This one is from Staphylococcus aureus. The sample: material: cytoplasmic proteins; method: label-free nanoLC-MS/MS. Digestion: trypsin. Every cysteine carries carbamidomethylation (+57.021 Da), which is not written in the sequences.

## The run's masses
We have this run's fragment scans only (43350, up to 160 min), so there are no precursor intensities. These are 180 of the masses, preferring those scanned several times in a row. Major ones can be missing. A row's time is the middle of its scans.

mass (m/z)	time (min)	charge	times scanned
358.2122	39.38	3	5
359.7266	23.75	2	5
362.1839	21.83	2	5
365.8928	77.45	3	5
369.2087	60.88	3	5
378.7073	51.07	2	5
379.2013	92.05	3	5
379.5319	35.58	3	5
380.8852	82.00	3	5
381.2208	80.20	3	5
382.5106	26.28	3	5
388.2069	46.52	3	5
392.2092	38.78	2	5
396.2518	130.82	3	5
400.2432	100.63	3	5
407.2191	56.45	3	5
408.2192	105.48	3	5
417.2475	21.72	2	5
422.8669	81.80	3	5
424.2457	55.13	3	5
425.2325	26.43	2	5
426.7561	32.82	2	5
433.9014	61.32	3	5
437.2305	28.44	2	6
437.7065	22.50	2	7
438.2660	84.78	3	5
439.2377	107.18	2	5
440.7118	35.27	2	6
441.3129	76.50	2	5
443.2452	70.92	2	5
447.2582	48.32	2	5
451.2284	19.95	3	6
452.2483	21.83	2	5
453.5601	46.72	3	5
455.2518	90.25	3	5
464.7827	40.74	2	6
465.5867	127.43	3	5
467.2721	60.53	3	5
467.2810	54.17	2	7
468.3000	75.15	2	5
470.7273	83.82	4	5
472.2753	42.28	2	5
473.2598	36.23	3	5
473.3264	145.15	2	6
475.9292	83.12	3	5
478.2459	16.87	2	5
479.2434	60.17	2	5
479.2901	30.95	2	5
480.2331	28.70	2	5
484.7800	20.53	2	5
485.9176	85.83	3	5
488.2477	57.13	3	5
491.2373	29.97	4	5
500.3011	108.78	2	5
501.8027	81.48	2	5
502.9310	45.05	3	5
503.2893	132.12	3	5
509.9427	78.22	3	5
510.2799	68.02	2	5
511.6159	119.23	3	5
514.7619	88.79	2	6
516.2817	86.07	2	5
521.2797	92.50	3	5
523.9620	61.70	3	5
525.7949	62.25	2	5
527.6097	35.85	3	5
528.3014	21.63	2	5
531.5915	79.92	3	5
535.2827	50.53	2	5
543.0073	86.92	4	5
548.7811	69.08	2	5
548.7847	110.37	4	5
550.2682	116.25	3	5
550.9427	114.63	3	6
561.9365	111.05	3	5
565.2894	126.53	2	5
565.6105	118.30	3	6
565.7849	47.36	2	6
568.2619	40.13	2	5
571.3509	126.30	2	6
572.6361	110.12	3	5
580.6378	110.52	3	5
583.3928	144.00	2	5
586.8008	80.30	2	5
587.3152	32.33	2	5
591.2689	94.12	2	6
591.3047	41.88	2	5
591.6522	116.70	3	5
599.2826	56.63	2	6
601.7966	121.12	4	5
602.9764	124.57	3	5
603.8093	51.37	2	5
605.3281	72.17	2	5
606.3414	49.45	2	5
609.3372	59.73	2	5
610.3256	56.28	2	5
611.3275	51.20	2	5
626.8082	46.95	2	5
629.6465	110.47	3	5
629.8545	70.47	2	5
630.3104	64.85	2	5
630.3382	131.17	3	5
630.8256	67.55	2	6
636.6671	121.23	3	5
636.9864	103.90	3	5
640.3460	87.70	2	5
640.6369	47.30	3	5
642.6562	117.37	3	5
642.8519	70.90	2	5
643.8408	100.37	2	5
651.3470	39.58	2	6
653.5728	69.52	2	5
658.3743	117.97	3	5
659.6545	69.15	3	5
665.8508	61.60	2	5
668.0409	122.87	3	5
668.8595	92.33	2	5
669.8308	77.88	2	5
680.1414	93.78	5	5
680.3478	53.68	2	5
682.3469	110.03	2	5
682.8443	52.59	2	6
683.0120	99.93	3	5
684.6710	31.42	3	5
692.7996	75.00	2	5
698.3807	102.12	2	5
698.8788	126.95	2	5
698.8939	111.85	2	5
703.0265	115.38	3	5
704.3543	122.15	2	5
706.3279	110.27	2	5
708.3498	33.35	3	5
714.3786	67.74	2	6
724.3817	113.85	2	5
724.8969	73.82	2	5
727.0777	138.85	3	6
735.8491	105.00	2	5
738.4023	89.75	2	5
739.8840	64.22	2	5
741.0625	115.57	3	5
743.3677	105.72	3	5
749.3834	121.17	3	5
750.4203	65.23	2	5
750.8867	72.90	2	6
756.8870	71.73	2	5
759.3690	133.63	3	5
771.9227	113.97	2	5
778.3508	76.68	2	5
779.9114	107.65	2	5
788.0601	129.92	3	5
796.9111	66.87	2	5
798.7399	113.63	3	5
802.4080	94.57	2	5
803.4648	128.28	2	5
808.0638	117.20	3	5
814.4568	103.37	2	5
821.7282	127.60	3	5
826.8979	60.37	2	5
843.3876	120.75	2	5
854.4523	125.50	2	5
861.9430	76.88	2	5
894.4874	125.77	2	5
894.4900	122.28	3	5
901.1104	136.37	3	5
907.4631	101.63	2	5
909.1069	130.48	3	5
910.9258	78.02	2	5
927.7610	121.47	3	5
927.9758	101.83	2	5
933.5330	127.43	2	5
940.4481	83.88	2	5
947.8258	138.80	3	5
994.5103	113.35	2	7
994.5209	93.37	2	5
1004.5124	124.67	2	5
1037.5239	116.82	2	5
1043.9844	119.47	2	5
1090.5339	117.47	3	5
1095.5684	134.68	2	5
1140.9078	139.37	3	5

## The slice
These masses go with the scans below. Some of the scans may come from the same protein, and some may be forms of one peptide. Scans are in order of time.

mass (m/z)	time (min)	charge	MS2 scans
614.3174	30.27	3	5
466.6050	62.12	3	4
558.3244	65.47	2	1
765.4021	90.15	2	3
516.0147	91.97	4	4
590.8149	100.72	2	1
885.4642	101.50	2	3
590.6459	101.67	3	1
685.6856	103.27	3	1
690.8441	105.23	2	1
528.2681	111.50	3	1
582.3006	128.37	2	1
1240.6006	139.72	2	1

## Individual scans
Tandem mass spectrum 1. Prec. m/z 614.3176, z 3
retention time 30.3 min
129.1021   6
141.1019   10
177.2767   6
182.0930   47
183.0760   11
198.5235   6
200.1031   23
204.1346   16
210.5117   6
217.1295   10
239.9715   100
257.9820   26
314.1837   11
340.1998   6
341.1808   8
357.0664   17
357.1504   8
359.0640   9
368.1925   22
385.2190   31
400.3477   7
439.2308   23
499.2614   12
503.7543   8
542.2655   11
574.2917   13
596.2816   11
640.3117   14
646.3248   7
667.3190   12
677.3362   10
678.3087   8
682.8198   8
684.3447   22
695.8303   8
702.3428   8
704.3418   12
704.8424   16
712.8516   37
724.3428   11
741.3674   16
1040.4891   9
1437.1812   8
Fragment annotation: none made
Best candidate: none found

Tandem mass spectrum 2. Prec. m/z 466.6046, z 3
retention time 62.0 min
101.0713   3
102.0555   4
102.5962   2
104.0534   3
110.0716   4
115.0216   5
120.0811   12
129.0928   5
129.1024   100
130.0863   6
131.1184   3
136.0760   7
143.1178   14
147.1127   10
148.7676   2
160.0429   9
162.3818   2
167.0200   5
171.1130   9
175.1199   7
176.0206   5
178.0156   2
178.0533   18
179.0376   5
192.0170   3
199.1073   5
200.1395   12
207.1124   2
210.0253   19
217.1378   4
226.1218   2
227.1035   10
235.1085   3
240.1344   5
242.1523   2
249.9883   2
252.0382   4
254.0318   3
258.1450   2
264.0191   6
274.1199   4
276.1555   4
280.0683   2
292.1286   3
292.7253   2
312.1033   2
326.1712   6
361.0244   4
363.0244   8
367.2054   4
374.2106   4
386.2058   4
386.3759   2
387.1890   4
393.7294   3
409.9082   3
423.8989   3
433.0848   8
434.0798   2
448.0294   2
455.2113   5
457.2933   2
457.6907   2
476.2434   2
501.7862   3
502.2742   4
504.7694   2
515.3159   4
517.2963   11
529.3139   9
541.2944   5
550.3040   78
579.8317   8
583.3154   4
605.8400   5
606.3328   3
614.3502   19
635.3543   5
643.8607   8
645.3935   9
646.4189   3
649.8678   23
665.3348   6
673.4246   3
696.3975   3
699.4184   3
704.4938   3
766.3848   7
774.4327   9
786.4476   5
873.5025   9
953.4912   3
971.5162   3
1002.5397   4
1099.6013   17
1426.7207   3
Fragment annotation: {"y1 +K": 147.1127, "y2 +E": 276.1555, "y4 +IQ": 517.2963, "y5 +K": 645.3935, "y6 +E": 774.4327, "y7 +V": 873.5025, "y8 +E": 1002.5397, "y9 +P": 1099.6013, "y9²⁺": 550.3040, "y9³⁺": 367.2054, "y10²⁺ +K": 614.3502, "y11²⁺ +A": 649.8678, "b2 +VA": 171.1130, "y1-H2O": 129.1024, "y1-NH3": 130.0863, "y2-H2O": 258.1450, "y3-H2O": 386.2058, "y3-NH3": 387.1890, "y9-H2O²⁺": 541.2944, "y10-NH3²⁺": 605.8400, "a2": 143.1178, "int(PEV)": 326.1712, "int(PEVE)": 455.2113, "int(PEVEKI)": 696.3975, "Q immonium": 101.0713, "E immonium": 102.0555}
Best candidate: VAKPEVEKIQEK (confident)

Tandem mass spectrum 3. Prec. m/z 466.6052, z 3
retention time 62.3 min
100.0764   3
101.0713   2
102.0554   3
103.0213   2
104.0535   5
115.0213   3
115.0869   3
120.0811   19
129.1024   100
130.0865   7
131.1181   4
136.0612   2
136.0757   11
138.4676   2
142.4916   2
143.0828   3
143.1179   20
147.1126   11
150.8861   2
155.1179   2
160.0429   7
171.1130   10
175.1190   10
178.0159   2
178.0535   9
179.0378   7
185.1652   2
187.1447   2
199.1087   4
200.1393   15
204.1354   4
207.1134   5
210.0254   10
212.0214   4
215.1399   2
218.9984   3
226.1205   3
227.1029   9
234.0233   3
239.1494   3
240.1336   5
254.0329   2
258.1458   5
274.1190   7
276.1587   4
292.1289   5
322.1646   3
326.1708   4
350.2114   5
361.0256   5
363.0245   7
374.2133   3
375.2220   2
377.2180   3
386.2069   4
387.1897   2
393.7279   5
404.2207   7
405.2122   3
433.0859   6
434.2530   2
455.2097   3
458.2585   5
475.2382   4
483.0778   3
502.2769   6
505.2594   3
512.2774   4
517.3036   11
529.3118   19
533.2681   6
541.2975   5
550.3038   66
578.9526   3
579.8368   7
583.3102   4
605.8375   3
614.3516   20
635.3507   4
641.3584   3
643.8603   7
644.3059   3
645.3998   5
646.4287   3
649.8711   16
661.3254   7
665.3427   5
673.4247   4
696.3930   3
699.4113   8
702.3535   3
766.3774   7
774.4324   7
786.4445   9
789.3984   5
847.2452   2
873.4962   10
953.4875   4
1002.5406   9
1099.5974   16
Same precursor as scan 2 and at about the same time. Shared peaks include that scan's y5, y6, y7, y8, y9, y9²⁺, y10²⁺ and y11²⁺.
Fragment annotation: {"y1 +K": 147.1126, "y2 +E": 276.1587, "y3 +Q": 404.2207, "y4 +I": 517.3036, "y5 +K": 645.3998, "y6 +E": 774.4324, "y7 +V": 873.4962, "y8 +E": 1002.5406, "y9 +P": 1099.5974, "y9²⁺": 550.3038, "y10²⁺ +K": 614.3516, "y11²⁺ +A": 649.8711, "b2 +VA": 171.1130, "b7²⁺": 377.2180, "y1-H2O": 129.1024, "y1-NH3": 130.0865, "y2-H2O": 258.1458, "y3-H2O": 386.2069, "y3-NH3": 387.1897, "y9-H2O²⁺": 541.2975, "y10-NH3²⁺": 605.8375, "y11-NH3²⁺": 641.3584, "a2": 143.1179, "int(PEV)": 326.1708, "int(PEVEK)": 583.3102, "int(PEVEKI)": 696.3930, "Q immonium": 101.0713, "E immonium": 102.0554}
Best candidate: VAKPEVEKIQEK (confident)

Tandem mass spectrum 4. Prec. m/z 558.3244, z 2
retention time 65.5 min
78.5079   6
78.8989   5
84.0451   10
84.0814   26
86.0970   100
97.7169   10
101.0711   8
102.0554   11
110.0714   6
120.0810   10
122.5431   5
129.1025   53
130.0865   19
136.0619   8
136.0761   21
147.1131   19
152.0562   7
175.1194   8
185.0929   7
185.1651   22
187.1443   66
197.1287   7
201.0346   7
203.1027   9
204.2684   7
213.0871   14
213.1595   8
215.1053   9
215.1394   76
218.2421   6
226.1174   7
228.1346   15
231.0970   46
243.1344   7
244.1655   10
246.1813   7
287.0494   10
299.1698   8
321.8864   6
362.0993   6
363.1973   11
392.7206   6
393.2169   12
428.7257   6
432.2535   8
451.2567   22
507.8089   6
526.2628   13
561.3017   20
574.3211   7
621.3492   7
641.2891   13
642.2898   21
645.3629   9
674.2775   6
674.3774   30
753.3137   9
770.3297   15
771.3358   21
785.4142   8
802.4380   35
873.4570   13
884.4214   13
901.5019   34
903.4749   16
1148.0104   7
Fragment annotation: {"y1 +R": 175.1194, "y3 +KE": 432.2535, "y4 +E": 561.3017, "y5 +I": 674.3774, "y6 +Q": 802.4380, "y7 +V": 901.5019, "y7²⁺": 451.2567, "y8²⁺ +L": 507.8089, "b2 +TL": 215.1394, "y6-NH3": 785.4142, "y6-H2O²⁺": 392.7206, "y6-NH3²⁺": 393.2169, "b2-H2O": 197.1287, "a2": 187.1443, "int(LV-CO)": 185.1651, "int(LV)": 213.1595, "int(VQ)": 228.1346, "int(IE)": 243.1344, "E-H2O immonium": 84.0451, "K-NH3 immonium": 84.0814, "L/I immonium": 86.0970, "Q immonium": 101.0711, "E immonium": 102.0554}
Best candidate: TLVQIEKER (confident)

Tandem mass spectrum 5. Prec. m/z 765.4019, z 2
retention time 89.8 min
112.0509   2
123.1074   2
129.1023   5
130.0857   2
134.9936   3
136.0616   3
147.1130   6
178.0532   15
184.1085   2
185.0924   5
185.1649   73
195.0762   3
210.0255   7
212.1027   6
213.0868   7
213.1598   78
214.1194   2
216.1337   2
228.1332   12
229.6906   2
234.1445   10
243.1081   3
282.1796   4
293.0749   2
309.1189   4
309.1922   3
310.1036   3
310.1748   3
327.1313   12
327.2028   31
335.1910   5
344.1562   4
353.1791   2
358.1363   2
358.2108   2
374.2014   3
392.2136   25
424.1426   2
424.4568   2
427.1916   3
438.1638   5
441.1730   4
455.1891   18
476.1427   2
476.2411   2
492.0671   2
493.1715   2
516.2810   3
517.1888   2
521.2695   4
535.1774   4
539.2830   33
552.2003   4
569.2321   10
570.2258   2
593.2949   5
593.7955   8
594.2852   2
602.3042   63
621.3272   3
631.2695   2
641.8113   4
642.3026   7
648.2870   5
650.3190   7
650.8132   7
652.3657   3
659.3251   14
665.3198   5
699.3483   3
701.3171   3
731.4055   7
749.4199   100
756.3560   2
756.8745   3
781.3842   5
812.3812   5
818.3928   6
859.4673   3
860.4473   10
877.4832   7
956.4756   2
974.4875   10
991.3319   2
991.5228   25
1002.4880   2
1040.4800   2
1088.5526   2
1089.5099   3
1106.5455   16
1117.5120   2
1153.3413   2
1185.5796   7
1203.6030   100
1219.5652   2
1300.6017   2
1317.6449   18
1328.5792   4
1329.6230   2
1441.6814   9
Fragment annotation: {"y1 +K": 147.1130, "y2 +S": 234.1445, "y3 +T": 335.1910, "y4 +G": 392.2136, "y6 +IF": 652.3657, "y7 +P": 749.4199, "y8 +Q": 877.4832, "y10 +DN": 1106.5455, "y11 +P": 1203.6030, "y11²⁺": 602.3042, "y12 +N": 1317.6449, "y12²⁺": 659.3251, "b2 +VL": 213.1598, "b3 +N": 327.2028, "b5 +PD": 539.2830, "b7 +NQ": 781.3842, "b9 +PI": 991.5228, "y1-H2O": 129.1023, "y1-NH3": 130.0857, "y2-H2O": 216.1337, "y4-H2O": 374.2014, "y7-H2O": 731.4055, "y8-H2O": 859.4673, "y8-NH3": 860.4473, "y11-H2O": 1185.5796, "y11-H2O²⁺": 593.2949, "y11-NH3²⁺": 593.7955, "y12-H2O²⁺": 650.3190, "y12-NH3²⁺": 650.8132, "b3-H2O": 309.1922, "b3-NH3": 310.1748, "b5-H2O": 521.2695, "b9-NH3": 974.4875, "a2": 185.1649, "int(NP-CO)": 184.1085, "int(PD-CO)": 185.0924, "int(NP)": 212.1027, "int(PD)": 213.0868, "int(LN)": 228.1332, "int(NQ)": 243.1081, "int(NPD)": 327.1313, "int(DNQ)": 358.1363, "int(PIF)": 358.2108, "int(NPDN)": 441.1730, "int(PDNQ)": 455.1891, "int(PIFGT)": 516.2810}
Best candidate: VLNPDNQPIFGTSK (confident)

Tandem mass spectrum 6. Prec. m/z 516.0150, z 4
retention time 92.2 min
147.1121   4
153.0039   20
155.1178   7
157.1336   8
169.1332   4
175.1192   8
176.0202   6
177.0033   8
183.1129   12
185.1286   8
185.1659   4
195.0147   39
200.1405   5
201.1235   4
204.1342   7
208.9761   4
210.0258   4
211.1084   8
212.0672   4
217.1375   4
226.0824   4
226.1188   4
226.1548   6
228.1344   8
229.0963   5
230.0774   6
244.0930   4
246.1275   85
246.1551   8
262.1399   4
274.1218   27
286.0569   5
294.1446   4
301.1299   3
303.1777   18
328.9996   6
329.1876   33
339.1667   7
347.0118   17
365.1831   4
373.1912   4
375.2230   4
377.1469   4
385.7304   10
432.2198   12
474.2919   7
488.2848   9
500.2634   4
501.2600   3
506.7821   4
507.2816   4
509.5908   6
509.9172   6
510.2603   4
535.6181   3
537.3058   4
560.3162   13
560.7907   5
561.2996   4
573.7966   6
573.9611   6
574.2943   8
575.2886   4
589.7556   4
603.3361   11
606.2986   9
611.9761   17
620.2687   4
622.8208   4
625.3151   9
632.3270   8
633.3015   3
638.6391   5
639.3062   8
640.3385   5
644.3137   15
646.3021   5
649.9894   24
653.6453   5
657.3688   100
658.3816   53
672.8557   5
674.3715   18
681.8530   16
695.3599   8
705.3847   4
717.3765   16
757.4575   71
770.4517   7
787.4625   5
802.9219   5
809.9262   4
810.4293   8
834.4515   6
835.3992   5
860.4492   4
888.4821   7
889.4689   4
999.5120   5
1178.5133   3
Fragment annotation: none made
Best candidate: unknown

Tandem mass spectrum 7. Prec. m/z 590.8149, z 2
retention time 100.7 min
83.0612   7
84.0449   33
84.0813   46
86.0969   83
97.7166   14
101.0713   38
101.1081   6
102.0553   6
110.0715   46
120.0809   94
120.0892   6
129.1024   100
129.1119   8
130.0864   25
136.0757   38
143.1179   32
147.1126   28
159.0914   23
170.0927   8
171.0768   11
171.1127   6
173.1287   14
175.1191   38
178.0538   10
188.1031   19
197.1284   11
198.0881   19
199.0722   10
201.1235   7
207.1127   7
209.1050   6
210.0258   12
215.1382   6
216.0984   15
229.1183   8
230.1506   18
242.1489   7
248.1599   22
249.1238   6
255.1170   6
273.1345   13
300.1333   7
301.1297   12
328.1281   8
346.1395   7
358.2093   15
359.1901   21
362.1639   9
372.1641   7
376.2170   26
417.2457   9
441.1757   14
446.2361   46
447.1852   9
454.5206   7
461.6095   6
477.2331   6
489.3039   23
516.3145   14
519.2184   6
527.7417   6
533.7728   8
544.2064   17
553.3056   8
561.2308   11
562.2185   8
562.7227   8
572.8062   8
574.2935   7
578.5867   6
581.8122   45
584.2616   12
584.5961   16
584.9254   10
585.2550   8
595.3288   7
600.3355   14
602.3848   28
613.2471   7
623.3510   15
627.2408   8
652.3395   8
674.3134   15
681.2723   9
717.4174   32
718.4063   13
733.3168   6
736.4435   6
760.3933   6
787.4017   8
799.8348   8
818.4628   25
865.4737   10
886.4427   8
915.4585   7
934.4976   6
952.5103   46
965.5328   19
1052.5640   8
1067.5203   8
Fragment annotation: {"y1 +K": 147.1126, "y2 +T": 248.1599, "y3 +Q": 376.2170, "y4 +I": 489.3039, "y5 +L": 602.3848, "y6 +D": 717.4174, "y7 +T": 818.4628, "y8 +F": 965.5328, "y9 +S": 1052.5640, "b2 +QS": 216.0984, "y1-H2O": 129.1024, "y1-NH3": 130.0864, "y2-H2O": 230.1506, "y3-H2O": 358.2093, "y3-NH3": 359.1901, "b2-H2O": 198.0881, "b2-NH3": 199.0722, "b3-NH3": 346.1395, "b4-NH3": 447.1852, "b5-H2O": 561.2308, "b5-NH3": 562.2185, "b6-H2O": 674.3134, "b7-H2O": 787.4017, "b8-H2O": 915.4585, "a1": 101.0713, "a2": 188.1031, "precursor-H2O²⁺": 581.8122, "int(DL-CO)": 201.1235, "int(DL)": 229.1183, "int(IQ)": 242.1489, "int(FT)": 249.1238, "int(FTDL)": 477.2331, "Q-NH3 immonium": 84.0449, "K-NH3 immonium": 84.0813, "L/I immonium": 86.0969, "K immonium": 101.1081, "F immonium": 120.0809}
Best candidate: QSFTDLIQTK (confident)

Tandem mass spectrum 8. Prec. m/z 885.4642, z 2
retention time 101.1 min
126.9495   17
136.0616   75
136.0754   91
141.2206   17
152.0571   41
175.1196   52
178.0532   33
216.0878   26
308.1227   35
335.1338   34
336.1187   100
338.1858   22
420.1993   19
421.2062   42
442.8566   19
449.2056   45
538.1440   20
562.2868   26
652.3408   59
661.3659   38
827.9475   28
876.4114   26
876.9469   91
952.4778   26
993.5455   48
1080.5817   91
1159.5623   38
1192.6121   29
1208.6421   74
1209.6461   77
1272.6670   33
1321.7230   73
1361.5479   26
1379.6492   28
Fragment annotation: {"y1 +R": 175.1196, "y2 +Y": 338.1858, "y5 +SNI": 652.3408, "y8 +NKV": 993.5455, "y9 +S": 1080.5817, "y10 +Q": 1208.6421, "y11 +L": 1321.7230, "y11²⁺": 661.3659, "y14²⁺ +GYI": 827.9475, "b3 +N[+0.9840]GY": 336.1187, "b4 +I": 449.2056, "b5 +L": 562.2868, "a3": 308.1227, "a4": 421.2062, "precursor-NH3²⁺": 876.9469, "Y immonium": 136.0754, "y10 M+1": 1209.6461}
Best candidate: N[+0.9840]GYILQSNKVSNIYR (confident)

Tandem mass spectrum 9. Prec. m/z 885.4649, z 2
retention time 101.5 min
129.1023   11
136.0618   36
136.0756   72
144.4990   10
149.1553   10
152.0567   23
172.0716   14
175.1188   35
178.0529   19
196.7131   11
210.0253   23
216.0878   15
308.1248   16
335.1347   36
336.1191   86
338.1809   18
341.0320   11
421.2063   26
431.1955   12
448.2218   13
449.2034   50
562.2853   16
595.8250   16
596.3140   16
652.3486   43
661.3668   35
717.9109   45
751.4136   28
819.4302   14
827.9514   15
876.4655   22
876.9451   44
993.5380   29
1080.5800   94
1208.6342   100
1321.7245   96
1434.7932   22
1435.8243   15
The same precursor as scan 8 and at about the same time. Shared peaks include that scan's y2, y5, y8, y9, y10, y11, y11²⁺ and y14²⁺.
Fragment annotation: {"y1 +R": 175.1188, "y2 +Y": 338.1809, "y5 +SNI": 652.3486, "y6 +V": 751.4136, "y8 +NK": 993.5380, "y9 +S": 1080.5800, "y10 +Q": 1208.6342, "y11 +L": 1321.7245, "y11²⁺": 661.3668, "y12 +I": 1434.7932, "y12²⁺": 717.9109, "y14²⁺ +GY": 827.9514, "b3 +N[+0.9840]GY": 336.1191, "b4 +I": 449.2034, "b5 +L": 562.2853, "y10-H2O²⁺": 595.8250, "y10-NH3²⁺": 596.3140, "y14-NH3²⁺": 819.4302, "b4-H2O": 431.1955, "a3": 308.1248, "a4": 421.2063, "precursor-H2O²⁺": 876.4655, "precursor-NH3²⁺": 876.9451, "Y immonium": 136.0756}
Best candidate: N[+0.9840]GYILQSNKVSNIYR (probable)

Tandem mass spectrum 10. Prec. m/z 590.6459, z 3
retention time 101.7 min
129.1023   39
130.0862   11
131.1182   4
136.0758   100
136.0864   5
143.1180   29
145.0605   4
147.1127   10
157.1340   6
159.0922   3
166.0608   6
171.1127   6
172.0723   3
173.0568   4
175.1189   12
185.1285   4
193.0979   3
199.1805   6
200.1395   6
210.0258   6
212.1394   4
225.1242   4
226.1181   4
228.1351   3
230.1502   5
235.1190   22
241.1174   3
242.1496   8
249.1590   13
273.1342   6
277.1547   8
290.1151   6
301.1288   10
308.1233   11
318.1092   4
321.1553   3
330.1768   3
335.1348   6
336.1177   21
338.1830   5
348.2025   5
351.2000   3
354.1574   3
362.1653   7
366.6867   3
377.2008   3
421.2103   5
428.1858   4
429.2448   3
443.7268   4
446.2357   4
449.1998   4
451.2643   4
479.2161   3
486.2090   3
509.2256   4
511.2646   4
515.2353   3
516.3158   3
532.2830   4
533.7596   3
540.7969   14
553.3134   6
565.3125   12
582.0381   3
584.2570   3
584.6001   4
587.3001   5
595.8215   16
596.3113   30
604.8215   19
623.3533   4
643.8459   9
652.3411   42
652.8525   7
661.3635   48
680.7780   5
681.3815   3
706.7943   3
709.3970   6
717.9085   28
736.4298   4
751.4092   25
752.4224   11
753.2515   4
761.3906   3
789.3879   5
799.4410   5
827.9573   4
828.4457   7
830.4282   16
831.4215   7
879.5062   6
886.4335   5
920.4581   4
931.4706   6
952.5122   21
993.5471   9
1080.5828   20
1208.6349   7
The same neutral mass as scan 9, in a different charge state and at about the same time. The peaks in common include scan 9's y5, y6, y8, y9, y10, y11²⁺, y12²⁺ and y14²⁺.
Fragment annotation: {"y1 +R": 175.1189, "y2 +Y": 338.1830, "y3 +I": 451.2643, "y4 +N": 565.3125, "y5 +S": 652.3411, "y6 +V": 751.4092, "y7 +K": 879.5062, "y8 +N": 993.5471, "y9 +S": 1080.5828, "y9²⁺": 540.7969, "y10 +Q": 1208.6349, "y10²⁺": 604.8215, "y11²⁺ +L": 661.3635, "y12²⁺ +I": 717.9085, "y13²⁺ +Y": 799.4410, "y14²⁺ +G": 827.9573, "b2 +N[+0.9840]G": 173.0568, "b3 +Y": 336.1177, "b4 +I": 449.1998, "y2-NH3": 321.1553, "y9-NH3²⁺": 532.2830, "y10-H2O²⁺": 595.8215, "y10-NH3²⁺": 596.3113, "y11-NH3²⁺": 652.8525, "y12-NH3²⁺": 709.3970, "b3-H2O": 318.1092, "b14-H2O²⁺": 789.3879, "a2": 145.0605, "a3": 308.1233, "a4": 421.2103, "int(NI-CO)": 200.1395, "int(NI)": 228.1351, "int(LQ)": 242.1496, "int(YI-CO)": 249.1590, "int(YI)": 277.1547, "int(SNK)": 330.1768, "int(SNKV)": 429.2448, "Y immonium": 136.0758}
Best candidate: N[+0.9840]GYILQSNKVSNIYR (probable)

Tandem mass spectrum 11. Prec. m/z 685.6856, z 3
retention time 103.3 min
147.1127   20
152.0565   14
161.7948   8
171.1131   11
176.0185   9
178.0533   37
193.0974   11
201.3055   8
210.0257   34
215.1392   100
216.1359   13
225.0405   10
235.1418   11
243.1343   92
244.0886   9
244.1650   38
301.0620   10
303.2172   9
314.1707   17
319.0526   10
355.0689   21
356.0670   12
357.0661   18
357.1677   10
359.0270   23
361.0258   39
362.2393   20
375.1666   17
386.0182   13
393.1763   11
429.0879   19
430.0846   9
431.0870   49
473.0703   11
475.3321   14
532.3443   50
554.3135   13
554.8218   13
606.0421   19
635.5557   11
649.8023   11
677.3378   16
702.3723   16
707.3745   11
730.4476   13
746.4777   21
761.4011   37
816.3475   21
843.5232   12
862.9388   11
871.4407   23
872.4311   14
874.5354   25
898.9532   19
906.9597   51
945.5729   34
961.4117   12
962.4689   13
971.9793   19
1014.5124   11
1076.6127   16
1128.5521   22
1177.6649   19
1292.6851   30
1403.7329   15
Fragment annotation: {"y1 +K": 147.1127, "y3 +SK": 362.2393, "y5 +GL": 532.3443, "y7 +TI": 746.4777, "y8 +Q": 874.5354, "y9 +A": 945.5729, "y10 +M": 1076.6127, "y11 +T": 1177.6649, "y12 +D": 1292.6851, "y14²⁺ +TQ": 761.4011, "y16²⁺ +GY": 871.4407, "y17²⁺ +A": 906.9597, "b2 +IE": 243.1343, "b3 +A": 314.1707, "y18-H2O²⁺": 962.4689, "a2": 215.1392, "int(IG)": 171.1131, "int(SK)": 216.1359, "int(YTQ-H2O)": 375.1666, "int(YTQ)": 393.1763}
Best candidate: IEAGYTQDTMAQTIGLSKK (confident)

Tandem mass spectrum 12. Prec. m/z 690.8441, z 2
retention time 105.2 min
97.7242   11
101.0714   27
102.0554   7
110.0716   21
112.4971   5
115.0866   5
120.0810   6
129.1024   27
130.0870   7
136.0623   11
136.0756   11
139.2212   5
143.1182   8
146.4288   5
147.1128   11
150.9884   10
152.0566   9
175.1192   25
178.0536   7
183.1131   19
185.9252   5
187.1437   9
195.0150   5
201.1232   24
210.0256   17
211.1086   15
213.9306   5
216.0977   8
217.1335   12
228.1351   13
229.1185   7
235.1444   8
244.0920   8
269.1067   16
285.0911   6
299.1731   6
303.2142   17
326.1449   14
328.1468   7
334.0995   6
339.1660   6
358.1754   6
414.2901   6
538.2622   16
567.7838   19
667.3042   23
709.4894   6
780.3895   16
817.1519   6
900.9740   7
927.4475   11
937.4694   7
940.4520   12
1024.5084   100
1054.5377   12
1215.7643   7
Fragment annotation: {"y1 +R": 175.1192, "y4 +AYE": 538.2622, "y5 +E": 667.3042, "y6 +I": 780.3895, "y8 +PF": 1024.5084, "b2 +EV": 229.1185, "y9-H2O²⁺": 567.7838, "b2-H2O": 211.1086, "b3-H2O": 339.1660, "a1": 102.0554, "a2": 201.1232, "int(VQ)": 228.1351, "Q immonium": 101.0714, "F immonium": 120.0810, "Y immonium": 136.0756}
Best candidate: EVQPFIEAYER (confident)

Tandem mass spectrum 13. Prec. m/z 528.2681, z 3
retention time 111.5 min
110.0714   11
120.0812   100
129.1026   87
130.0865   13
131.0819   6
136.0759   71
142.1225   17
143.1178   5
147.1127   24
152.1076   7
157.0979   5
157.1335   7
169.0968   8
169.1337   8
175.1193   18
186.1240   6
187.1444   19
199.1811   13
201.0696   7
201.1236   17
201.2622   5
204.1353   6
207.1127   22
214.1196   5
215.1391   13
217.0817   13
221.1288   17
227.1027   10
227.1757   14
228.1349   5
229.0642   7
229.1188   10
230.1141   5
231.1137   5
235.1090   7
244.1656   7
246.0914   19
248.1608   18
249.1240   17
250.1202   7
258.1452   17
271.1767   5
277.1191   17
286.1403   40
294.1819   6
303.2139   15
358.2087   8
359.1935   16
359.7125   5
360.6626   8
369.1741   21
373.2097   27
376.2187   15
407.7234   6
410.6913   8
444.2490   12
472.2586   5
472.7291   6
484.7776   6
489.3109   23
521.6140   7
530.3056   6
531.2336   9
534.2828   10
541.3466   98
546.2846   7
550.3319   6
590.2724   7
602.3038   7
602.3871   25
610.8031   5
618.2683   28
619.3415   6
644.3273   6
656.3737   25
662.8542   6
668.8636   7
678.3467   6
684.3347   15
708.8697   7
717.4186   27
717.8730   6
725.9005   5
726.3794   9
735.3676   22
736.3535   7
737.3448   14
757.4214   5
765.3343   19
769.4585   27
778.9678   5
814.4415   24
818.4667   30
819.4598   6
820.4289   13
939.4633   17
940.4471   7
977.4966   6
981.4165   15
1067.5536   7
Relative to scan 7, this peptide measures about 402.17 Da heavier. Shared peaks include that scan's y1, y2, y3, y4, y5, y6 and y7. Shifted by that mass: that scan's b2 to 618.2683 (b5 here).
Fragment annotation: {"y1 +K": 147.1127, "y2 +T": 248.1608, "y3 +Q": 376.2187, "y4 +I": 489.3109, "y5 +L": 602.3871, "y6 +D": 717.4186, "y7 +T": 818.4667, "y11²⁺": 668.8636, "y12²⁺ +D": 726.3794, "b4": 531.2336, "b5 +S": 618.2683, "b6 +F": 765.3343, "b8 +TD": 981.4165, "y1-H2O": 129.1026, "y1-NH3": 130.0865, "y3-H2O": 358.2087, "y3-NH3": 359.1935, "y12-NH3²⁺": 717.8730, "b2-H2O": 229.0642, "a5": 590.2724, "a6": 737.3448, "F immonium": 120.0812}
Best candidate: MDRQSFTDLIQTK (confident)

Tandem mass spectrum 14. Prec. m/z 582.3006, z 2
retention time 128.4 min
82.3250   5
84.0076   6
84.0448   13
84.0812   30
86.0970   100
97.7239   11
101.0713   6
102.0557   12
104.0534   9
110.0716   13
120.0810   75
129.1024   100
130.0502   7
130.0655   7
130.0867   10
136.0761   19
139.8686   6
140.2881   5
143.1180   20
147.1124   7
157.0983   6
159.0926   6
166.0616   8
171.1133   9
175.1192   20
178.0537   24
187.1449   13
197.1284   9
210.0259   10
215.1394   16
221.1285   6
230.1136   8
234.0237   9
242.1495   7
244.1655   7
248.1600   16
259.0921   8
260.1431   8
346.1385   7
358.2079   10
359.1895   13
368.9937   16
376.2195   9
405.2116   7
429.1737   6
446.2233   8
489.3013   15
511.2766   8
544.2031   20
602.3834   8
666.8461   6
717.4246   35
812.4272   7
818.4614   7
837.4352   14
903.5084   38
Relative to scan 7, the neutral mass is about 17.03 Da lighter. The peaks in common include that scan's y1, y2, y3, y4, y5 and y7.
Fragment annotation: {"y1 +K": 147.1124, "y2 +T": 248.1600, "y3 +Q": 376.2195, "y4 +I": 489.3013, "y5 +L": 602.3834, "y7 +TD": 818.4614, "b3 +[-17.0265]-QSF": 346.1385, "y1-H2O": 129.1024, "y1-NH3": 130.0867, "y3-H2O": 358.2079, "y3-NH3": 359.1895, "b4-H2O": 429.1737, "b5-H2O": 544.2031, "a1": 84.0448, "K-NH3 immonium": 84.0812, "L/I immonium": 86.0970, "Q immonium": 101.0713, "F immonium": 120.0810}
Best candidate: [-17.0265]-QSFTDLIQTK (confident)

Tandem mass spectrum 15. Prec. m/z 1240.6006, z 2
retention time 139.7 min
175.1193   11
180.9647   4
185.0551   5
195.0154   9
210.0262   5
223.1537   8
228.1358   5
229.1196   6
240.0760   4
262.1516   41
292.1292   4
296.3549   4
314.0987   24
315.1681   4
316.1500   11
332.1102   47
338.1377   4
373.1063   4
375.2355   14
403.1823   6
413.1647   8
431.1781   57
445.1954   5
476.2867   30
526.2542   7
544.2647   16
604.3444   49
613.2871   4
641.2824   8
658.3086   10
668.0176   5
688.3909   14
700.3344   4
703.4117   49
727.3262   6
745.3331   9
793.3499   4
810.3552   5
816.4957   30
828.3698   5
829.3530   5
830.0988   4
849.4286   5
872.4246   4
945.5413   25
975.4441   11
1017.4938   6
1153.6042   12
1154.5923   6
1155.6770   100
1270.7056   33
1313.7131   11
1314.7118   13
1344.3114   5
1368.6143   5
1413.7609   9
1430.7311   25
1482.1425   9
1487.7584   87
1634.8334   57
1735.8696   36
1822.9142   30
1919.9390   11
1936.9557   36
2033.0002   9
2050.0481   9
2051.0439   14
Fragment annotation: {"y1 +R": 175.1193, "y2 +S": 262.1516, "y3 +I": 375.2355, "y4 +T": 476.2867, "y5 +Q": 604.3444, "y6 +V": 703.4117, "y7 +I": 816.4957, "y8 +E": 945.5413, "y10 +PL": 1155.6770, "y11 +D": 1270.7056, "y12 +C": 1430.7311, "y13 +G": 1487.7584, "y14 +F": 1634.8334, "y15 +T": 1735.8696, "y16 +S": 1822.9142, "y17 +N": 1936.9557, "y18 +L": 2050.0481, "b3 +DSE": 332.1102, "b4 +V": 431.1781, "b5 +L": 544.2647, "b6 +N": 658.3086, "b7 +S": 745.3331, "y17-NH3": 1919.9390, "y18-NH3": 2033.0002, "b2-H2O": 185.0551, "b3-H2O": 314.0987, "b4-H2O": 413.1647, "b5-H2O": 526.2542, "b6-NH3": 641.2824, "b7-H2O": 727.3262, "b8-H2O": 828.3698, "b8-NH3": 829.3530, "b9-H2O": 975.4441, "a4": 403.1823, "int(LN)": 228.1358, "int(EV)": 229.1196, "int(LNS)": 315.1681, "int(SEV)": 316.1500, "y18 M+1": 2051.0439}
Best candidate: DSEVLNSTFGCDPLEIVQTISR (confident)

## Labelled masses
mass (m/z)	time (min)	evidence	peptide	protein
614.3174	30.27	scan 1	unknown	-
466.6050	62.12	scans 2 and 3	VAKPEVEKIQEK	yidC
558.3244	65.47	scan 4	TLVQIEKER	Transcriptional regulator (W8TSD0)
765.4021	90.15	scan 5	VLNPDNQPIFGTSK	Transcriptional regulator (W8TSD0)
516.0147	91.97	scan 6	unknown	-
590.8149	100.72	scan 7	QSFTDLIQTK	Transcriptional regulator (W8TSD0)
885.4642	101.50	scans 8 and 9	N[+0.9840]GYILQSNKVSNIYR	Transcriptional regulator (W8TSD0)
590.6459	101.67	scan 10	N[+0.9840]GYILQSNKVSNIYR	Transcriptional regulator (W8TSD0)
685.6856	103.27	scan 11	IEAGYTQDTMAQTIGLSKK	Transcriptional regulator (W8TSD0)
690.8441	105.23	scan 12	EVQPFIEAYER	yidC
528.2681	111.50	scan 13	MDRQSFTDLIQTK	Transcriptional regulator (W8TSD0)
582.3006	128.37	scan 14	[-17.0265]-QSFTDLIQTK	Transcriptional regulator (W8TSD0)
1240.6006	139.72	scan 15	DSEVLNSTFGCDPLEIVQTISR	Transcriptional regulator (W8TSD0)

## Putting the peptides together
- Scans 2, 3 and 12: 2 peptides of Membrane protein insertase YidC (yidC, P65628). These scans cover residues 91-102 and 258-268 of its 290 residues.
- Scans 4, 5, 7, 8, 9, 10, 11, 13, 14 and 15: 7 peptides of Transcriptional regulator (ACR79_14045, W8TSD0). These scans cover residues 1-13, 19-46, 63-84 and 107-135 of its 154 residues.